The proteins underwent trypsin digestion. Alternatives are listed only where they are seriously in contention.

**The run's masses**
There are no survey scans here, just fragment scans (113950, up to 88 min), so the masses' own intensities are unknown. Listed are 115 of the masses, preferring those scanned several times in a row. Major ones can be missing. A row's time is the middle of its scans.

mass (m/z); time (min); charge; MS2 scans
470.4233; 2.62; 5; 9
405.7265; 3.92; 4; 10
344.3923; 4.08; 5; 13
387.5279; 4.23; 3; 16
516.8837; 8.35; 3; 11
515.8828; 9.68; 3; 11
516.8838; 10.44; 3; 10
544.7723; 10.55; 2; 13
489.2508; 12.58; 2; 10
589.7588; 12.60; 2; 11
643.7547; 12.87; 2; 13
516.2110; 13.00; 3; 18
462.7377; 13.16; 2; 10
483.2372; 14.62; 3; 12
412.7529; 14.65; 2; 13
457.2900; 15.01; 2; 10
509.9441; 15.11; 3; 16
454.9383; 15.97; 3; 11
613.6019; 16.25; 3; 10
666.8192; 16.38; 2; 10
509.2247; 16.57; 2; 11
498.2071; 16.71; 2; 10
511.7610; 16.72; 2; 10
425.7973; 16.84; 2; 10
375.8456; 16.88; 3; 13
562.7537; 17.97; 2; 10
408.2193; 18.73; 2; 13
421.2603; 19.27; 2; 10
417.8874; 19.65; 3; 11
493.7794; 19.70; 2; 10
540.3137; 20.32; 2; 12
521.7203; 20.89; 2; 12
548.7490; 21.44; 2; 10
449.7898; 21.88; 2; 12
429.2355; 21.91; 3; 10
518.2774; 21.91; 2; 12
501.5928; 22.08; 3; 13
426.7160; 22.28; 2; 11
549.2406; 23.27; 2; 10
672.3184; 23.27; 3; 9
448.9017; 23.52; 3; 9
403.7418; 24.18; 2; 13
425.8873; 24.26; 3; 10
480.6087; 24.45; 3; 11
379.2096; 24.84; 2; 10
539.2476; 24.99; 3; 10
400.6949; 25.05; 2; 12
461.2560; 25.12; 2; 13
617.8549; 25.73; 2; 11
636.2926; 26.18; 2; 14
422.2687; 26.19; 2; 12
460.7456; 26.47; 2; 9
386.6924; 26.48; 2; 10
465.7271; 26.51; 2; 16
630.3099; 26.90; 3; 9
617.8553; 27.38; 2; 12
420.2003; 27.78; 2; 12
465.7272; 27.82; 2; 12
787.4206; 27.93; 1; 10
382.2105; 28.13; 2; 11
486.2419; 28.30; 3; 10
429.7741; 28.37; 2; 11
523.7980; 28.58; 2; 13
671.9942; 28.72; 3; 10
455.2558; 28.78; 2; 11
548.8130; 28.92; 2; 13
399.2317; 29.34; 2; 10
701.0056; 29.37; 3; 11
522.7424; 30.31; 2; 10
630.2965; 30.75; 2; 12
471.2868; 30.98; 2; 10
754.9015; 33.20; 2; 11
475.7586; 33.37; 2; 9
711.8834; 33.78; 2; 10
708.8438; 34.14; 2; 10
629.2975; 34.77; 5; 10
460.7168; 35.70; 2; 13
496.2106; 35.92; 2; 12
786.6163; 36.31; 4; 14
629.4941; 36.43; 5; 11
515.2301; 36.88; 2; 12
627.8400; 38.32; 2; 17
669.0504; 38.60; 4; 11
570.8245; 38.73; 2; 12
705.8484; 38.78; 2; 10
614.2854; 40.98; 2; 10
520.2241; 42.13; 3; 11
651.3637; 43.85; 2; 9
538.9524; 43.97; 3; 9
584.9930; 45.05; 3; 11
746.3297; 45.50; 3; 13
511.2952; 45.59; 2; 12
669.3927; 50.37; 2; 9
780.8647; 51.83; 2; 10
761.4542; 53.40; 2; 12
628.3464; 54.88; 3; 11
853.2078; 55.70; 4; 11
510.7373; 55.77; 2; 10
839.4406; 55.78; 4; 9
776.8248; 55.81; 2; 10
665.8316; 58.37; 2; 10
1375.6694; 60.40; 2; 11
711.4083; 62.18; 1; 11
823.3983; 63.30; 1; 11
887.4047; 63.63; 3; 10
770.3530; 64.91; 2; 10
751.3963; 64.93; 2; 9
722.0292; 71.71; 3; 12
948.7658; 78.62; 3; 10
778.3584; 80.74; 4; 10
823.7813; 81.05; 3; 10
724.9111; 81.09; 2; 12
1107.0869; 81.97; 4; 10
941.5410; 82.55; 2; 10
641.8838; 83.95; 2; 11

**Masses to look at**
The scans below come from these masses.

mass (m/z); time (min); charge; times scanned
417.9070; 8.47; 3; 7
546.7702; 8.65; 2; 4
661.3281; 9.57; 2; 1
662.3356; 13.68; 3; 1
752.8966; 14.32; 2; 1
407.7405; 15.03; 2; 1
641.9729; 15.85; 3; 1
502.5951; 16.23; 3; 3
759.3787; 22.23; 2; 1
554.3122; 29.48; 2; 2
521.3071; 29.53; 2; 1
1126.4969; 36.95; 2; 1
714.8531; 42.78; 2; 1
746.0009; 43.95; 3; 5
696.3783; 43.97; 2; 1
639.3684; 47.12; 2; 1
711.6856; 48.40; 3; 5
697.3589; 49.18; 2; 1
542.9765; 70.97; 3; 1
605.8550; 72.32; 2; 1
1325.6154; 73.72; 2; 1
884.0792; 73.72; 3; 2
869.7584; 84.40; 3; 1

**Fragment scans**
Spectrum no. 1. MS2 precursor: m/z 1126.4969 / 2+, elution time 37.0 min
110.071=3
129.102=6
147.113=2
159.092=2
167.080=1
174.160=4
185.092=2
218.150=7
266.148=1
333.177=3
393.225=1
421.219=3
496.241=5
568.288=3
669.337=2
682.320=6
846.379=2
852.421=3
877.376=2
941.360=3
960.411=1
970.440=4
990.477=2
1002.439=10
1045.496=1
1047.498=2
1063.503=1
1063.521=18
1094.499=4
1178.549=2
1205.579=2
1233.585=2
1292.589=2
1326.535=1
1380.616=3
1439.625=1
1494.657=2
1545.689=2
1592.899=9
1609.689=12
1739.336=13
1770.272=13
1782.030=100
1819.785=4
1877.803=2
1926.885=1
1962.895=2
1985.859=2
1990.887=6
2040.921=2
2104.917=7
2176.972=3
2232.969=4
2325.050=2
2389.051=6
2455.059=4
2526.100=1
Call: FTPSHGWM[+15.9949]NDPNGLWYDAK (prob. 0.98)
Peaks accounted for: immonium H (110.071); y1-H2O (129.102); y1 (147.113); immonium W (159.092); y2 (218.150); y3 (333.177); y4 (496.241); internal PNGLW (568.288); y5 (682.320); y7 (852.421); b8 (960.411); y17-CH4SO^2 (970.440); y17^2 (1002.439); y9 (1063.521); parent-CH4SO^2 (1094.499); y10 (1178.549); y11 (1292.589); y12 (1439.625); y15 (1819.785); y17-H2O (1985.859); y18-CH4SO (2040.921); y18 (2104.917)

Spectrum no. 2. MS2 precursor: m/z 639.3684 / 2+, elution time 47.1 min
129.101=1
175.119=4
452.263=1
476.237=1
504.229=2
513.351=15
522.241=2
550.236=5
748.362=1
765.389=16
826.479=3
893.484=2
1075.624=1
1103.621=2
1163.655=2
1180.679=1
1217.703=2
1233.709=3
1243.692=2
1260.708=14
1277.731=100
Call: PPTRPTDKPLR (prob. 0.99)
Peaks accounted for: y1 (175.119); b4 (452.263); y4 (513.351); b7-NH3 (748.362); b7 (765.389); y7 (826.479); b8 (893.484); a10 (1075.624); b10 (1103.621); y10-NH3 (1163.655); y10 (1180.679); parent (1277.731)

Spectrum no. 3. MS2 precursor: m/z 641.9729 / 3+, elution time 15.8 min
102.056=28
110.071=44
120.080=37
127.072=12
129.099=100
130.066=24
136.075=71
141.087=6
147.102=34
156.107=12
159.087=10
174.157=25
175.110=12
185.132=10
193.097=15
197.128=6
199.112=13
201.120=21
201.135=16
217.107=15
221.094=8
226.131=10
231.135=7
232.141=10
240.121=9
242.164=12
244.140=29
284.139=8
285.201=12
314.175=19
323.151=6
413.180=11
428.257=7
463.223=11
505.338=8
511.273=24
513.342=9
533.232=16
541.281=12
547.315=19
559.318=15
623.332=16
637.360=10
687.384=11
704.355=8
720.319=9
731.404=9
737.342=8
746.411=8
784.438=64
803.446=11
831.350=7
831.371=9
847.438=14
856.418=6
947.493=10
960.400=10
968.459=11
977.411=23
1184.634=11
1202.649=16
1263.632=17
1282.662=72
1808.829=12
Call: YGHFTNQEYPWEKPK (prob. 0.80); alternatively something unlisted (prob. 0.20)
Peaks accounted for: immonium E (102.056); immonium H (110.071); immonium F (120.080); immonium Y (136.075); a2 (193.097); b2 (221.094); internal PWE (413.180); internal PWEK (541.281); y5 (687.384); b6 (720.319); y6 (784.438); b7-NH3 (831.350); y7 (947.493); b8-NH3 (960.400); b8 (977.411)

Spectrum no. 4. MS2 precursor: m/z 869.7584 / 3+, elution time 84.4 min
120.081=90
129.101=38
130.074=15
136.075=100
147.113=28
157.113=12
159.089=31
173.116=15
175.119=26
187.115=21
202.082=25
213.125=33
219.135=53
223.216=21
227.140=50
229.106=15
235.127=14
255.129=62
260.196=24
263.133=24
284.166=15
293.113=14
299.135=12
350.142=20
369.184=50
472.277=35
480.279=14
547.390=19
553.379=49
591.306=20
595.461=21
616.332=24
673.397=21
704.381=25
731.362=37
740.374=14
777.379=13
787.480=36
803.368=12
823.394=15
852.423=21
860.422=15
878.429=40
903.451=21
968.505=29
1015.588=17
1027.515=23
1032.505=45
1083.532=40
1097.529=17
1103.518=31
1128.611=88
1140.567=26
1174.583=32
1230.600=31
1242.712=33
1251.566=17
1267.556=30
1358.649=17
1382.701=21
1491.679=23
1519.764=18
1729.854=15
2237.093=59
Call: LRLEEFDEAATTFDTYLTDLSR picked at isotope +1 (prob. 0.90)
Peaks accounted for: immonium F (120.081); immonium Y (136.075); y1 (175.119); y5 (591.306); y6 (704.381); y15^2 (852.423); b7 (903.451); y8 (968.505); b8 (1032.505); y9 (1083.532); b9 (1103.518); b10 (1174.583); y10 (1230.600); b12-H2O (1358.649)

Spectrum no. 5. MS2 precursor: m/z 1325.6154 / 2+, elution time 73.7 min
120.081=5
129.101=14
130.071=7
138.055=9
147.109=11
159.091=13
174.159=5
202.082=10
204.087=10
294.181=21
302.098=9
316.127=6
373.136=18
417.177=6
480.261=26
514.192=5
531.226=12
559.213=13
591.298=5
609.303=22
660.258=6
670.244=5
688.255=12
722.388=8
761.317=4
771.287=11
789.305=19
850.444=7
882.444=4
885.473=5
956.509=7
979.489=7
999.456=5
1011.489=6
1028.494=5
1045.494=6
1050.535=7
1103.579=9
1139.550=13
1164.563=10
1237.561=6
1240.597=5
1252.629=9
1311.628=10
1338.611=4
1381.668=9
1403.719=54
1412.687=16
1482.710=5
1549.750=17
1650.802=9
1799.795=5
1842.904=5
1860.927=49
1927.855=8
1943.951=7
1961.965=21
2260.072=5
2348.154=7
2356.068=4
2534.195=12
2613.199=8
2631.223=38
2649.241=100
Call: EGEAWETPLSHTFNAEQIEWFK picked at isotope +1 (prob. 0.99)
Peaks accounted for: immonium F (120.081); immonium W (159.091); y2 (294.181); internal WET (417.177); y3 (480.261); y4-H2O (591.298); y4 (609.303); y5 (722.388); y6 (850.444); y7 (979.489); y8 (1050.535); y9 (1164.563); b11 (1237.561); y10 (1311.628); b12 (1338.611); y11 (1412.687); y12 (1549.750); b16 (1799.795); b17 (1927.855); b20 (2356.068); parent (2649.241)

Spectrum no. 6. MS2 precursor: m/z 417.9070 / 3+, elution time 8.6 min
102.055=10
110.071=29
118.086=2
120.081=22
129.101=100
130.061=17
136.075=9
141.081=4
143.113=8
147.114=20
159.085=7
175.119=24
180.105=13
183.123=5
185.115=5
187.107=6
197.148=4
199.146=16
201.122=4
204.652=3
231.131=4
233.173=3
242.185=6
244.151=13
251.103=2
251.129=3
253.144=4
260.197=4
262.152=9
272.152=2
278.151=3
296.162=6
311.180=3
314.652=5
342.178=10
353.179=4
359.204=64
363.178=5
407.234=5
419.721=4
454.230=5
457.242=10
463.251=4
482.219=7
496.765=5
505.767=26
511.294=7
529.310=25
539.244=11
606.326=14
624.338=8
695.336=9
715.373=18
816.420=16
Call: LKPPTGEGLPSR (prob. 0.99)
Peaks accounted for: immonium E (102.055); y1 (175.119); y3^2 (180.105); b2 (242.185); y2 (262.152); internal PPT-H2O (278.151); internal PPT (296.162); y3-NH3 (342.178); internal PPTG (353.179); y3 (359.204); y9^2 (457.242); y10-H2O^2 (496.765); y10^2 (505.767); y5-H2O (511.294); y5 (529.310); internal PPTGEG (539.244); y7 (715.373); y8 (816.420)

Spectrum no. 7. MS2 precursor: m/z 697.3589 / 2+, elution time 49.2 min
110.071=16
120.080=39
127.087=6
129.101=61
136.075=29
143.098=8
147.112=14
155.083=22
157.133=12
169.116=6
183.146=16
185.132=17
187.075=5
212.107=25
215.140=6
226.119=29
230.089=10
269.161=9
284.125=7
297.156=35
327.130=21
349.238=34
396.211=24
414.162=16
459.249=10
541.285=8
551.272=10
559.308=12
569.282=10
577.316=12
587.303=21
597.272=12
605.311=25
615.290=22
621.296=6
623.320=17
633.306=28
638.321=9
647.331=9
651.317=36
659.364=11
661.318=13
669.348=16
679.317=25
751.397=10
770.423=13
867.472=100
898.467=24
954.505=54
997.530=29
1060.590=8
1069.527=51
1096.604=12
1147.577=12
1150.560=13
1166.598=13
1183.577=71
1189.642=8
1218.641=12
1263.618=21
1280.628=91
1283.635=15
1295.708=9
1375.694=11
Call: IPNDSPTFSIFR (prob. 0.99)
Peaks accounted for: immonium F (120.080); a2 (183.146); internal PND (327.130); internal PNDS (414.162); y6 (770.423); y7 (867.472); y8 (954.505); y9 (1069.527); y10 (1183.577); y11 (1280.628)

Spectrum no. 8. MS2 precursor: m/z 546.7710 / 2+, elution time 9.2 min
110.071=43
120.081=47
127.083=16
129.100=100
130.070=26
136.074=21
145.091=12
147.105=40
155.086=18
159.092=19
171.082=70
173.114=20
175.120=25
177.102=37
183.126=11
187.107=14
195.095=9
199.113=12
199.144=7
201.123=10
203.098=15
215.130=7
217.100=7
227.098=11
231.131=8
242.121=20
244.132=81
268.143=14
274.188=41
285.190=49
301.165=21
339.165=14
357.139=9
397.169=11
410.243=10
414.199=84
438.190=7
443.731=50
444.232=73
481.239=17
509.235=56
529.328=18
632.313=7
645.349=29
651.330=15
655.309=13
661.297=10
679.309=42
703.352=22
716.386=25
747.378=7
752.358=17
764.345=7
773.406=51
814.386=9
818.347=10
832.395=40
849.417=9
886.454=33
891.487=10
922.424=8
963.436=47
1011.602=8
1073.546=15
Call: KMEWQDVR picked at isotope +1 (prob. 0.85); alternatively something unlisted (prob. 0.15)
Peaks accounted for: immonium W (159.092); y1 (175.120); y2 (274.188); y5 (703.352); y6-H2O (814.386); b6 (818.347); y6 (832.395); y7 (963.436)

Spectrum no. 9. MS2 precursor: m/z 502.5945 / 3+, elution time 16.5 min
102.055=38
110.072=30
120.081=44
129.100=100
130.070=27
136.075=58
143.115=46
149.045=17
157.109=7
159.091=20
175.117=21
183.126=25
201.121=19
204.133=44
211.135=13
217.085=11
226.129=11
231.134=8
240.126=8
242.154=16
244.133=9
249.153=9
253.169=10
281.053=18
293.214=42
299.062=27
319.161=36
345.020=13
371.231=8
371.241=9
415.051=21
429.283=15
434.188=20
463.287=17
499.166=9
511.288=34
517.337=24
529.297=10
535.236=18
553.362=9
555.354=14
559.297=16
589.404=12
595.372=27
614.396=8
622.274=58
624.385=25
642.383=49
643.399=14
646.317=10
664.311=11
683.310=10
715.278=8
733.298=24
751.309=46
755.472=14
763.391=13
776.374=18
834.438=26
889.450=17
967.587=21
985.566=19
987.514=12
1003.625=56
Call: KELIASIESTDN[+0.9840]GK (prob. 0.99)
Peaks accounted for: immonium E (102.055); y2 (204.133); y3 (319.161); b3 (371.231); y4 (434.188); y5 (535.236); b5 (555.354); y6 (622.274); b6 (642.383); y7-H2O (733.298); y7 (751.309); b7 (755.472)

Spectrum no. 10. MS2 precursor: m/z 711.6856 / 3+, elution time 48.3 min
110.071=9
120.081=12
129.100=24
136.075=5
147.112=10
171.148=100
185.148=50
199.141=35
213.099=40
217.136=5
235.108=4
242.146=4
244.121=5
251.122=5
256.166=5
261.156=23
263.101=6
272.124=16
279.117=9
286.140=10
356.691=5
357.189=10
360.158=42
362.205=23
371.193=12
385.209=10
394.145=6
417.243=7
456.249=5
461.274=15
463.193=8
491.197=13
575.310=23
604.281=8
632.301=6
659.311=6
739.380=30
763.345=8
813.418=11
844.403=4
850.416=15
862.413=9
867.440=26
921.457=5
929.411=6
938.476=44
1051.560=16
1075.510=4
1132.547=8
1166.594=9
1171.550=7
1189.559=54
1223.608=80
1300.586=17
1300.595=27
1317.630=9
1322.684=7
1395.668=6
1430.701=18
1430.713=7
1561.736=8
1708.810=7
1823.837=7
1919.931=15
Call: VIPDFMLQGGDFTHGTGVGGK (prob. 0.99)
Peaks accounted for: immonium H (110.071); immonium F (120.081); y1-H2O (129.100); y1 (147.112); y3 (261.156); y8^2 (356.691); internal PDF (360.158); internal DFM (394.145); y5 (417.243); internal PDFM (491.197); y7 (575.310); internal PDFML (604.281); y14^2 (659.311); y9 (813.418); y11 (1075.510); y12 (1132.547); y13-H2O (1171.550); y13 (1189.559); y14-NH3 (1300.595); y14 (1317.630); y15 (1430.701); y16 (1561.736); y17 (1708.810); y18 (1823.837)

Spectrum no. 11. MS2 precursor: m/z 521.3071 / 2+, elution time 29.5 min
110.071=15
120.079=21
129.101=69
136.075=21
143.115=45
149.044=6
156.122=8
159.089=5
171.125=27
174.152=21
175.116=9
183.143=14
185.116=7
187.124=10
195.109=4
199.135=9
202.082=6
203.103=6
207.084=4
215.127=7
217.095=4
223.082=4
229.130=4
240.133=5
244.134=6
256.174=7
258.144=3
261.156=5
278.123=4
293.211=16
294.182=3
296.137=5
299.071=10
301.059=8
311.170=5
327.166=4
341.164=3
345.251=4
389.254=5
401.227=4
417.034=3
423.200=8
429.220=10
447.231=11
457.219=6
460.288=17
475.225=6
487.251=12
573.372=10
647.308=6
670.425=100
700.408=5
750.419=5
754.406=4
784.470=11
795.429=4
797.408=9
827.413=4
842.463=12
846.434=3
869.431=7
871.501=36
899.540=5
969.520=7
Call: GISNPIATIR (prob. 0.99)
Peaks accounted for: y1 (175.116); b3-H2O (240.133); b3 (258.144); y3 (389.254); y4 (460.288); y5 (573.372); y6 (670.425); b8 (754.406); y7 (784.470); y8 (871.501)

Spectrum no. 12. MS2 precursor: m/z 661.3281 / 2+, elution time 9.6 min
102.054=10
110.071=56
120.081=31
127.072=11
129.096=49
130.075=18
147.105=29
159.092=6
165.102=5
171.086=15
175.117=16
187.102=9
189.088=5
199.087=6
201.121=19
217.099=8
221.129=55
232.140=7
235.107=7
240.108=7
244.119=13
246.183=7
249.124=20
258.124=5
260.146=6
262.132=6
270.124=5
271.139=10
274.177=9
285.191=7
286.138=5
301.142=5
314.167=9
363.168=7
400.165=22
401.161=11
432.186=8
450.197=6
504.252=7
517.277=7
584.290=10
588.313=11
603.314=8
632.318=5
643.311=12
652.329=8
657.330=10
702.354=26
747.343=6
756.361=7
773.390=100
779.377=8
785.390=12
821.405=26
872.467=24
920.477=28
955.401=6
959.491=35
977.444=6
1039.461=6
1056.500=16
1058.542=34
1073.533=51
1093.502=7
Call: TFNSVANANEVR (prob. 0.99)
Peaks accounted for: immonium E (102.054); immonium F (120.081); y1 (175.117); a2 (221.129); b2 (249.124); b3 (363.168); b4-H2O (432.186); b4 (450.197); y4 (517.277); y5 (588.313); parent-H2O^2 (652.329); y6 (702.354); y7-NH3 (756.361); y7 (773.390); y8 (872.467); y9 (959.491); y10-NH3 (1056.500); y10 (1073.533)

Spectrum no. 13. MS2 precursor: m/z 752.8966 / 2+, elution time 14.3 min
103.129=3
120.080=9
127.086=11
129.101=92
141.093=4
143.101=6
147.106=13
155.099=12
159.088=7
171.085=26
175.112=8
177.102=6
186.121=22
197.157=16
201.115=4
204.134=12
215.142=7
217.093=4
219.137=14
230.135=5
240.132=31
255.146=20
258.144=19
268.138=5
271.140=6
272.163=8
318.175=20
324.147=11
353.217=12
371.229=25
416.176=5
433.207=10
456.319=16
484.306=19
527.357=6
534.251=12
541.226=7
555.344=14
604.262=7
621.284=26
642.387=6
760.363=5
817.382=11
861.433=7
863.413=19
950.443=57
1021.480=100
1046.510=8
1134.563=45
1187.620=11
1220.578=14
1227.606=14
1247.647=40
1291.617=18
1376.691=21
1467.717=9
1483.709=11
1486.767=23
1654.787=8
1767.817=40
Compared with scan 9, the neutral mass is about 0.98 Da lighter. The peaks in common include scan 9's b3, b5, b6 and y2. Shifted by that mass: scan 9's y3 to 318.175, y4 to 433.207, y5 to 534.251, y6 to 621.284.
Call: KELIASIESTDNGK (prob. 0.99)
Peaks accounted for: y1-H2O (129.101); y2 (204.134); b2-H2O (240.132); b2 (258.144); internal IAS (272.163); y3 (318.175); b3-H2O (353.217); b3 (371.229); y4-NH3 (416.176); y4 (433.207); a5 (527.357); y5 (534.251); b5 (555.344); y6-NH3 (604.262); y6 (621.284); b6 (642.387); y8 (863.413); y9 (950.443); y10 (1021.480); y11 (1134.563); b11 (1187.620); y12 (1247.647); y13 (1376.691)

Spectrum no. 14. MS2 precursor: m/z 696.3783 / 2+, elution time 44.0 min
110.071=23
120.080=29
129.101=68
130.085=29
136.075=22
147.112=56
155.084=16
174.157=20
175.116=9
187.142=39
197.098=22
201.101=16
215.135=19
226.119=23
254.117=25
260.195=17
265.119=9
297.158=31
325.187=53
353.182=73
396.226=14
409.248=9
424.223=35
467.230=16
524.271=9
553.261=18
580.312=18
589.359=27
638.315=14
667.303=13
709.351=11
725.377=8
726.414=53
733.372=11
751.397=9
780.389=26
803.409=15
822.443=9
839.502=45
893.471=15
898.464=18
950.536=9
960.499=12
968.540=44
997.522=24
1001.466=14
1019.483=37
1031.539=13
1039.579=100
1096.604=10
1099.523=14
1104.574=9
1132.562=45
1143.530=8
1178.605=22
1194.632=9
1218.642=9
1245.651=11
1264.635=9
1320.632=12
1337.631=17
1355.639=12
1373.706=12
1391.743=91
Call: VN[-17.0265]GVAELHSELIK (prob. 0.75); alternatively something unlisted (prob. 0.25)
Peaks accounted for: immonium H (110.071); y1-H2O (129.101); y1-NH3 (130.085); y1 (147.112); a3 (226.119); b3 (254.117); y2 (260.195); a4 (325.187); b4 (353.182); a5 (396.226); b5 (424.223); b6 (553.261); y5 (589.359); y6 (726.414); b8 (803.409); y7 (839.502); y8-H2O (950.536); y8 (968.540); b10-H2O (1001.466); b10 (1019.483); y9 (1039.579); a11 (1104.574); b11 (1132.562); b12 (1245.651)

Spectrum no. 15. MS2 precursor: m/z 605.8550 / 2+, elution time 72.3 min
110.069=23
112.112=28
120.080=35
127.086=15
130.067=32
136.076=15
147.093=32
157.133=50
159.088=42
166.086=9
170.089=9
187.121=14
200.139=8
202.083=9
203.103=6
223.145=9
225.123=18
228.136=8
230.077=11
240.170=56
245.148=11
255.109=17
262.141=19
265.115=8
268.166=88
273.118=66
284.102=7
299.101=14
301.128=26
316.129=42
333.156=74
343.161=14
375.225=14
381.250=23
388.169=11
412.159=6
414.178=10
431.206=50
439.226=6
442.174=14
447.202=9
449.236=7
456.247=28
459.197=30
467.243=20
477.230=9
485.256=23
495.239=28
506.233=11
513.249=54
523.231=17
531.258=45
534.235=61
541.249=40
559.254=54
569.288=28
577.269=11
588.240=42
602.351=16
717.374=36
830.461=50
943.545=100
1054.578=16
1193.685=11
Call: [+26.0157]-IQLIDNLLDK (prob. 0.85); alternatively something unlisted (prob. 0.15)
Peaks accounted for: a1 (112.112); a2 (240.170); y2 (262.141); b2 (268.166); internal IDN (343.161); y3 (375.225); b3 (381.250); internal LIDN (456.247); y5 (602.351); y6 (717.374); y7 (830.461); y8 (943.545); y9-NH3 (1054.578)

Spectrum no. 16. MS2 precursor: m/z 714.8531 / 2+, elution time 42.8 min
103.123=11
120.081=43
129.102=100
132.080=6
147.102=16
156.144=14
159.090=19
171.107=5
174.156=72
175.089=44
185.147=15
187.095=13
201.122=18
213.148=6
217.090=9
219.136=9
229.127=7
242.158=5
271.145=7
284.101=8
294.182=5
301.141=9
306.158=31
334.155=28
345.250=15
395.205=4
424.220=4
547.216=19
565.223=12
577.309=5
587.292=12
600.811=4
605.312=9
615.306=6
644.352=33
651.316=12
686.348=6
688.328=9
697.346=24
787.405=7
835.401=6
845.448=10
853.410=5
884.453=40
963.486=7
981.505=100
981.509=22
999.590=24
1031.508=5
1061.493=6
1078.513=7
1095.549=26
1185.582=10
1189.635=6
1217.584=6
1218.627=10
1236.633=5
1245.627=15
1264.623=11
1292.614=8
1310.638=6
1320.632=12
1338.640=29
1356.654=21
Call: FWNPPTQYTFK (prob. 0.95)
Peaks accounted for: immonium F (120.081); y1-H2O (129.102); immonium W (159.090); y2 (294.182); a2 (306.158); b2 (334.155); internal PPTQ (424.220); y5 (686.348); internal PPTQYT (688.328); y6 (787.405); y7 (884.453); y8-H2O (963.486); y8 (981.505); y9-NH3 (1078.513); y9 (1095.549)

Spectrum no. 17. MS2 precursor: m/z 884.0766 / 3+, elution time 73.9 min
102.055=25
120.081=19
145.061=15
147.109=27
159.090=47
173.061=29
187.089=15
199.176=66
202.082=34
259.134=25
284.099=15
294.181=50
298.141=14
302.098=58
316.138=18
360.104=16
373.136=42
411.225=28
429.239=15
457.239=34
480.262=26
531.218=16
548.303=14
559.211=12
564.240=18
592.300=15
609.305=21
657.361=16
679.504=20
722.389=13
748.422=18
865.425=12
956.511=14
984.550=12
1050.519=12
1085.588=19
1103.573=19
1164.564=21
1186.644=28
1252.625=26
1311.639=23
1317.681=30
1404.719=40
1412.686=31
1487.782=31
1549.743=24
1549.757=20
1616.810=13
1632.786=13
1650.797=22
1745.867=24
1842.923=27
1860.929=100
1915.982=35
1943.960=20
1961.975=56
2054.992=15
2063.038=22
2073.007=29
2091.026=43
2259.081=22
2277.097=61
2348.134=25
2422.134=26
Call: EGEAWETPLSHTFNAEQIEWFK picked at isotope +1 (prob. 0.90)
Peaks accounted for: a1 (102.055); immonium F (120.081); immonium W (159.090); y2 (294.181); y3 (480.262); y4 (609.305); y5 (722.389); y8 (1050.519); y9 (1164.564); y10 (1311.639); y11 (1412.686); y12 (1549.743)

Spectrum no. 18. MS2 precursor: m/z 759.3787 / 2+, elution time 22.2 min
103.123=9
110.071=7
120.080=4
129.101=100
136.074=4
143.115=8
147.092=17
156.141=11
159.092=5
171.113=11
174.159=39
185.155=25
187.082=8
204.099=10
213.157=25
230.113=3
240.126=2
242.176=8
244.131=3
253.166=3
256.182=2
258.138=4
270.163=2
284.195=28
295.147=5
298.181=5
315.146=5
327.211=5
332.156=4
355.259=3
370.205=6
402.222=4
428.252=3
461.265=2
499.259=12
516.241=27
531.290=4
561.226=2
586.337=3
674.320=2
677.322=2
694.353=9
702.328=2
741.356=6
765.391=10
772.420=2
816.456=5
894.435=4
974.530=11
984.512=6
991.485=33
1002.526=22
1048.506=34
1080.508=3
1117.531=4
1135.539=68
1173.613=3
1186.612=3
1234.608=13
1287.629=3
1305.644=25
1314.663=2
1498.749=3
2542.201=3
Call: KVTITESGWPSQGQ (prob. 0.55); alternatively something unlisted (prob. 0.45)
Peaks accounted for: immonium W (159.092); y2 (204.099); y3 (332.156); y5 (516.241); y6 (702.328); b8 (816.456); a9 (974.530); b9-H2O (984.512); b9 (1002.526); b11 (1186.612); b12 (1314.663)

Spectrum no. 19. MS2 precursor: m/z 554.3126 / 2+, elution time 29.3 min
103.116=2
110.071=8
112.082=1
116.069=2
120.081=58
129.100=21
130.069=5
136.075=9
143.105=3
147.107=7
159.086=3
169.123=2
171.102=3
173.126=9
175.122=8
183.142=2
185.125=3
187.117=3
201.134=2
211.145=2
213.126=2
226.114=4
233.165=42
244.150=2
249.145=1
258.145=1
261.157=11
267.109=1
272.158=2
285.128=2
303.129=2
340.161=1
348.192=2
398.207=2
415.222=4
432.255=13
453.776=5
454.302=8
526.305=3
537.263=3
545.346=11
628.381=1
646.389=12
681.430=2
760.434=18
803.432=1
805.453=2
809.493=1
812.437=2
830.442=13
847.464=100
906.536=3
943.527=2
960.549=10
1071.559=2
Call: FLSNTISGIR (prob. 0.99)
Peaks accounted for: immonium F (120.081); y1 (175.122); a2 (233.165); internal ISG (258.145); b2 (261.157); internal SNT (303.129); b3 (348.192); y4 (432.255); y5 (545.346); y6-H2O (628.381); y6 (646.389); y7 (760.434); y8-NH3 (830.442); y8 (847.464); y9-NH3 (943.527); y9 (960.549)

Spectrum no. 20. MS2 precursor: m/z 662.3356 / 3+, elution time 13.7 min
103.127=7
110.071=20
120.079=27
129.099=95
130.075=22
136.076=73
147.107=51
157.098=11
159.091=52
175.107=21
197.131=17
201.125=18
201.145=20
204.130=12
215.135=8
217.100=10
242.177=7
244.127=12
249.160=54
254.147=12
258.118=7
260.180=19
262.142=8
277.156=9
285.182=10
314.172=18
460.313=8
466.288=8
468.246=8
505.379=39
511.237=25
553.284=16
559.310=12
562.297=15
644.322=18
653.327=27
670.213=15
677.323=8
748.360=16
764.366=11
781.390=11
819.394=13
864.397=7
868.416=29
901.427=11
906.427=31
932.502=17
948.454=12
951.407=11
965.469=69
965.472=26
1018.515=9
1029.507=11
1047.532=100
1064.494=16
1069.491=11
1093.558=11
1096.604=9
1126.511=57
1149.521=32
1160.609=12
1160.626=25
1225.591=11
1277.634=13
Call: N[+0.9840]YRKVPVGYSAADVSSNR picked at isotope +1 (prob. 0.85); alternatively something unlisted (prob. 0.15)
Peaks accounted for: immonium Y (136.076); y5 (562.297); y6 (677.323); y7 (748.360); y8 (819.394); y9 (906.427); y10 (1069.491); y11 (1126.511); y12 (1225.591)

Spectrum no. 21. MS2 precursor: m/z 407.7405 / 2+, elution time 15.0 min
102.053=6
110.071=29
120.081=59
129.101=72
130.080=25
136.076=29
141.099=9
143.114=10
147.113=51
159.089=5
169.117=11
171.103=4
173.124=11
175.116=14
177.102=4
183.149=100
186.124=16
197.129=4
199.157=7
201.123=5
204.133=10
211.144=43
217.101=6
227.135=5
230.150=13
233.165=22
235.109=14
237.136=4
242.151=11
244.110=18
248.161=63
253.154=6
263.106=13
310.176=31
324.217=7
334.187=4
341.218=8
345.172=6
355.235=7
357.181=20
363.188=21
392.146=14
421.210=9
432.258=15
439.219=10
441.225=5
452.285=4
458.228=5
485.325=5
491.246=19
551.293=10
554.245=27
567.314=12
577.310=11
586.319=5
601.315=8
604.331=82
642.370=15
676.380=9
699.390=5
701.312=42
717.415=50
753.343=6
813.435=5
Call: PIIQDTK (prob. 0.90)
Peaks accounted for: y1-H2O (129.101); y1 (147.113); a2 (183.149); b2 (211.144); y2-H2O (230.150); internal IQ (242.151); y2 (248.161); internal IIQ (355.235); y3 (363.188); b4 (452.285); internal IQDT (458.228); y4 (491.246); b5 (567.314); y5-H2O (586.319); y5 (604.331); y6 (717.415)

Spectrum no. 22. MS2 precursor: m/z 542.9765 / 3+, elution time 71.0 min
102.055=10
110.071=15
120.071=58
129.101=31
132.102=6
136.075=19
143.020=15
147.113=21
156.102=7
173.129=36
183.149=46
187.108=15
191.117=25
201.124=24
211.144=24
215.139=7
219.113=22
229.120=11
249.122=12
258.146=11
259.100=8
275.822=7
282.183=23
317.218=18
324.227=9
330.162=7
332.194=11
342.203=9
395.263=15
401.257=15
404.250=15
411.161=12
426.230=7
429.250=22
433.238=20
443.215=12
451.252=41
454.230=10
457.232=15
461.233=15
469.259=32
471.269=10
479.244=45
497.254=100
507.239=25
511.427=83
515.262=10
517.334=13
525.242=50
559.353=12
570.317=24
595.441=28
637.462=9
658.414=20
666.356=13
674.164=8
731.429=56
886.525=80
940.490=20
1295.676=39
Call: SLGNVVDPLDVISGIK picked at isotope +1 (prob. 0.99)
Peaks accounted for: y1-H2O (129.101); y1 (147.113); a2 (173.129); b2 (201.124); b3 (258.146); y3 (317.218); y4 (404.250); b5-NH3 (454.230); y5 (517.334); y7 (731.429)

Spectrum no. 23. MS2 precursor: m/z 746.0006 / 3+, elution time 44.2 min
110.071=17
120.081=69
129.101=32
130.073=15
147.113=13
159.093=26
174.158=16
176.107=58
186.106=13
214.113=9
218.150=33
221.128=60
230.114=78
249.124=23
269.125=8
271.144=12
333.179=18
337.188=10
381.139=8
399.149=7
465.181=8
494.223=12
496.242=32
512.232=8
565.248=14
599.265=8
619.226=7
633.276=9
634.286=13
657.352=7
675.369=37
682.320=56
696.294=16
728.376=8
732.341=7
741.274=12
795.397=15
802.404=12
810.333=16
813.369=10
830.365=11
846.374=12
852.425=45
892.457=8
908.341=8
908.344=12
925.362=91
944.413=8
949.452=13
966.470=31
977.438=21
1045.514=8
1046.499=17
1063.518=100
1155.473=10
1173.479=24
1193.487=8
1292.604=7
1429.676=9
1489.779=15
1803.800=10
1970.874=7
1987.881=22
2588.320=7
Compared with scan 1, the neutral mass is about 16.00 Da lighter. The peaks in common include that scan's y1, y2, y3, y4, y5, y7, y9 and y11. Moved by the same mass: scan 1's b8 to 944.413, y15 to 1803.800.
Call: FTPSHGWMNDPNGLWYDAK (prob. 0.99)
Peaks accounted for: immonium H (110.071); immonium F (120.081); y1-H2O (129.101); y1 (147.113); immonium W (159.093); y2 (218.150); a2 (221.128); b2 (249.124); internal PNG (269.125); y3 (333.179); internal WYD (465.181); y4 (496.242); internal PSHGW (565.248); y5 (682.320); internal PSHGWM (696.294); y6 (795.397); b7 (813.369); y7 (852.425); b8 (944.413); y8-NH3 (949.452); y8 (966.470); y9-H2O (1045.514); y9-NH3 (1046.499); y9 (1063.518); b10-H2O (1155.473); b10 (1173.479); y11 (1292.604); y15 (1803.800); y17-NH3 (1970.874); y17 (1987.881)

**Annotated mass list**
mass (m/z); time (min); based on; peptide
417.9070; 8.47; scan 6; LKPPTGEGLPSR
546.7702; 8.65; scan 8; KMEWQDVR picked at isotope +1
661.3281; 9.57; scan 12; TFNSVANANEVR
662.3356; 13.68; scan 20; N[+0.9840]YRKVPVGYSAADVSSNR picked at isotope +1
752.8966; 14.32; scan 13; KELIASIESTDNGK
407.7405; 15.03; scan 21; PIIQDTK
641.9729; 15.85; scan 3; YGHFTNQEYPWEKPK (uncertain)
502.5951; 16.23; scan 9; KELIASIESTDN[+0.9840]GK
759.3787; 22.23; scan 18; KVTITESGWPSQGQ (uncertain)
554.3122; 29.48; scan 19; FLSNTISGIR
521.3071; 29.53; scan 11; GISNPIATIR
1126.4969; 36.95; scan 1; FTPSHGWM[+15.9949]NDPNGLWYDAK
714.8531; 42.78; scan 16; FWNPPTQYTFK
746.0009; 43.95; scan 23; FTPSHGWMNDPNGLWYDAK
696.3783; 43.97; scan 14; VN[-17.0265]GVAELHSELIK (uncertain)
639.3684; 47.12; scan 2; PPTRPTDKPLR
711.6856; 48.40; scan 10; VIPDFMLQGGDFTHGTGVGGK
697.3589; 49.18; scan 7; IPNDSPTFSIFR
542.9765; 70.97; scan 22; SLGNVVDPLDVISGIK picked at isotope +1
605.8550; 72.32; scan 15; [+26.0157]-IQLIDNLLDK
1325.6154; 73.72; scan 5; EGEAWETPLSHTFNAEQIEWFK picked at isotope +1
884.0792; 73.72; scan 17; EGEAWETPLSHTFNAEQIEWFK picked at isotope +1
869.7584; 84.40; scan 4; LRLEEFDEAATTFDTYLTDLSR picked at isotope +1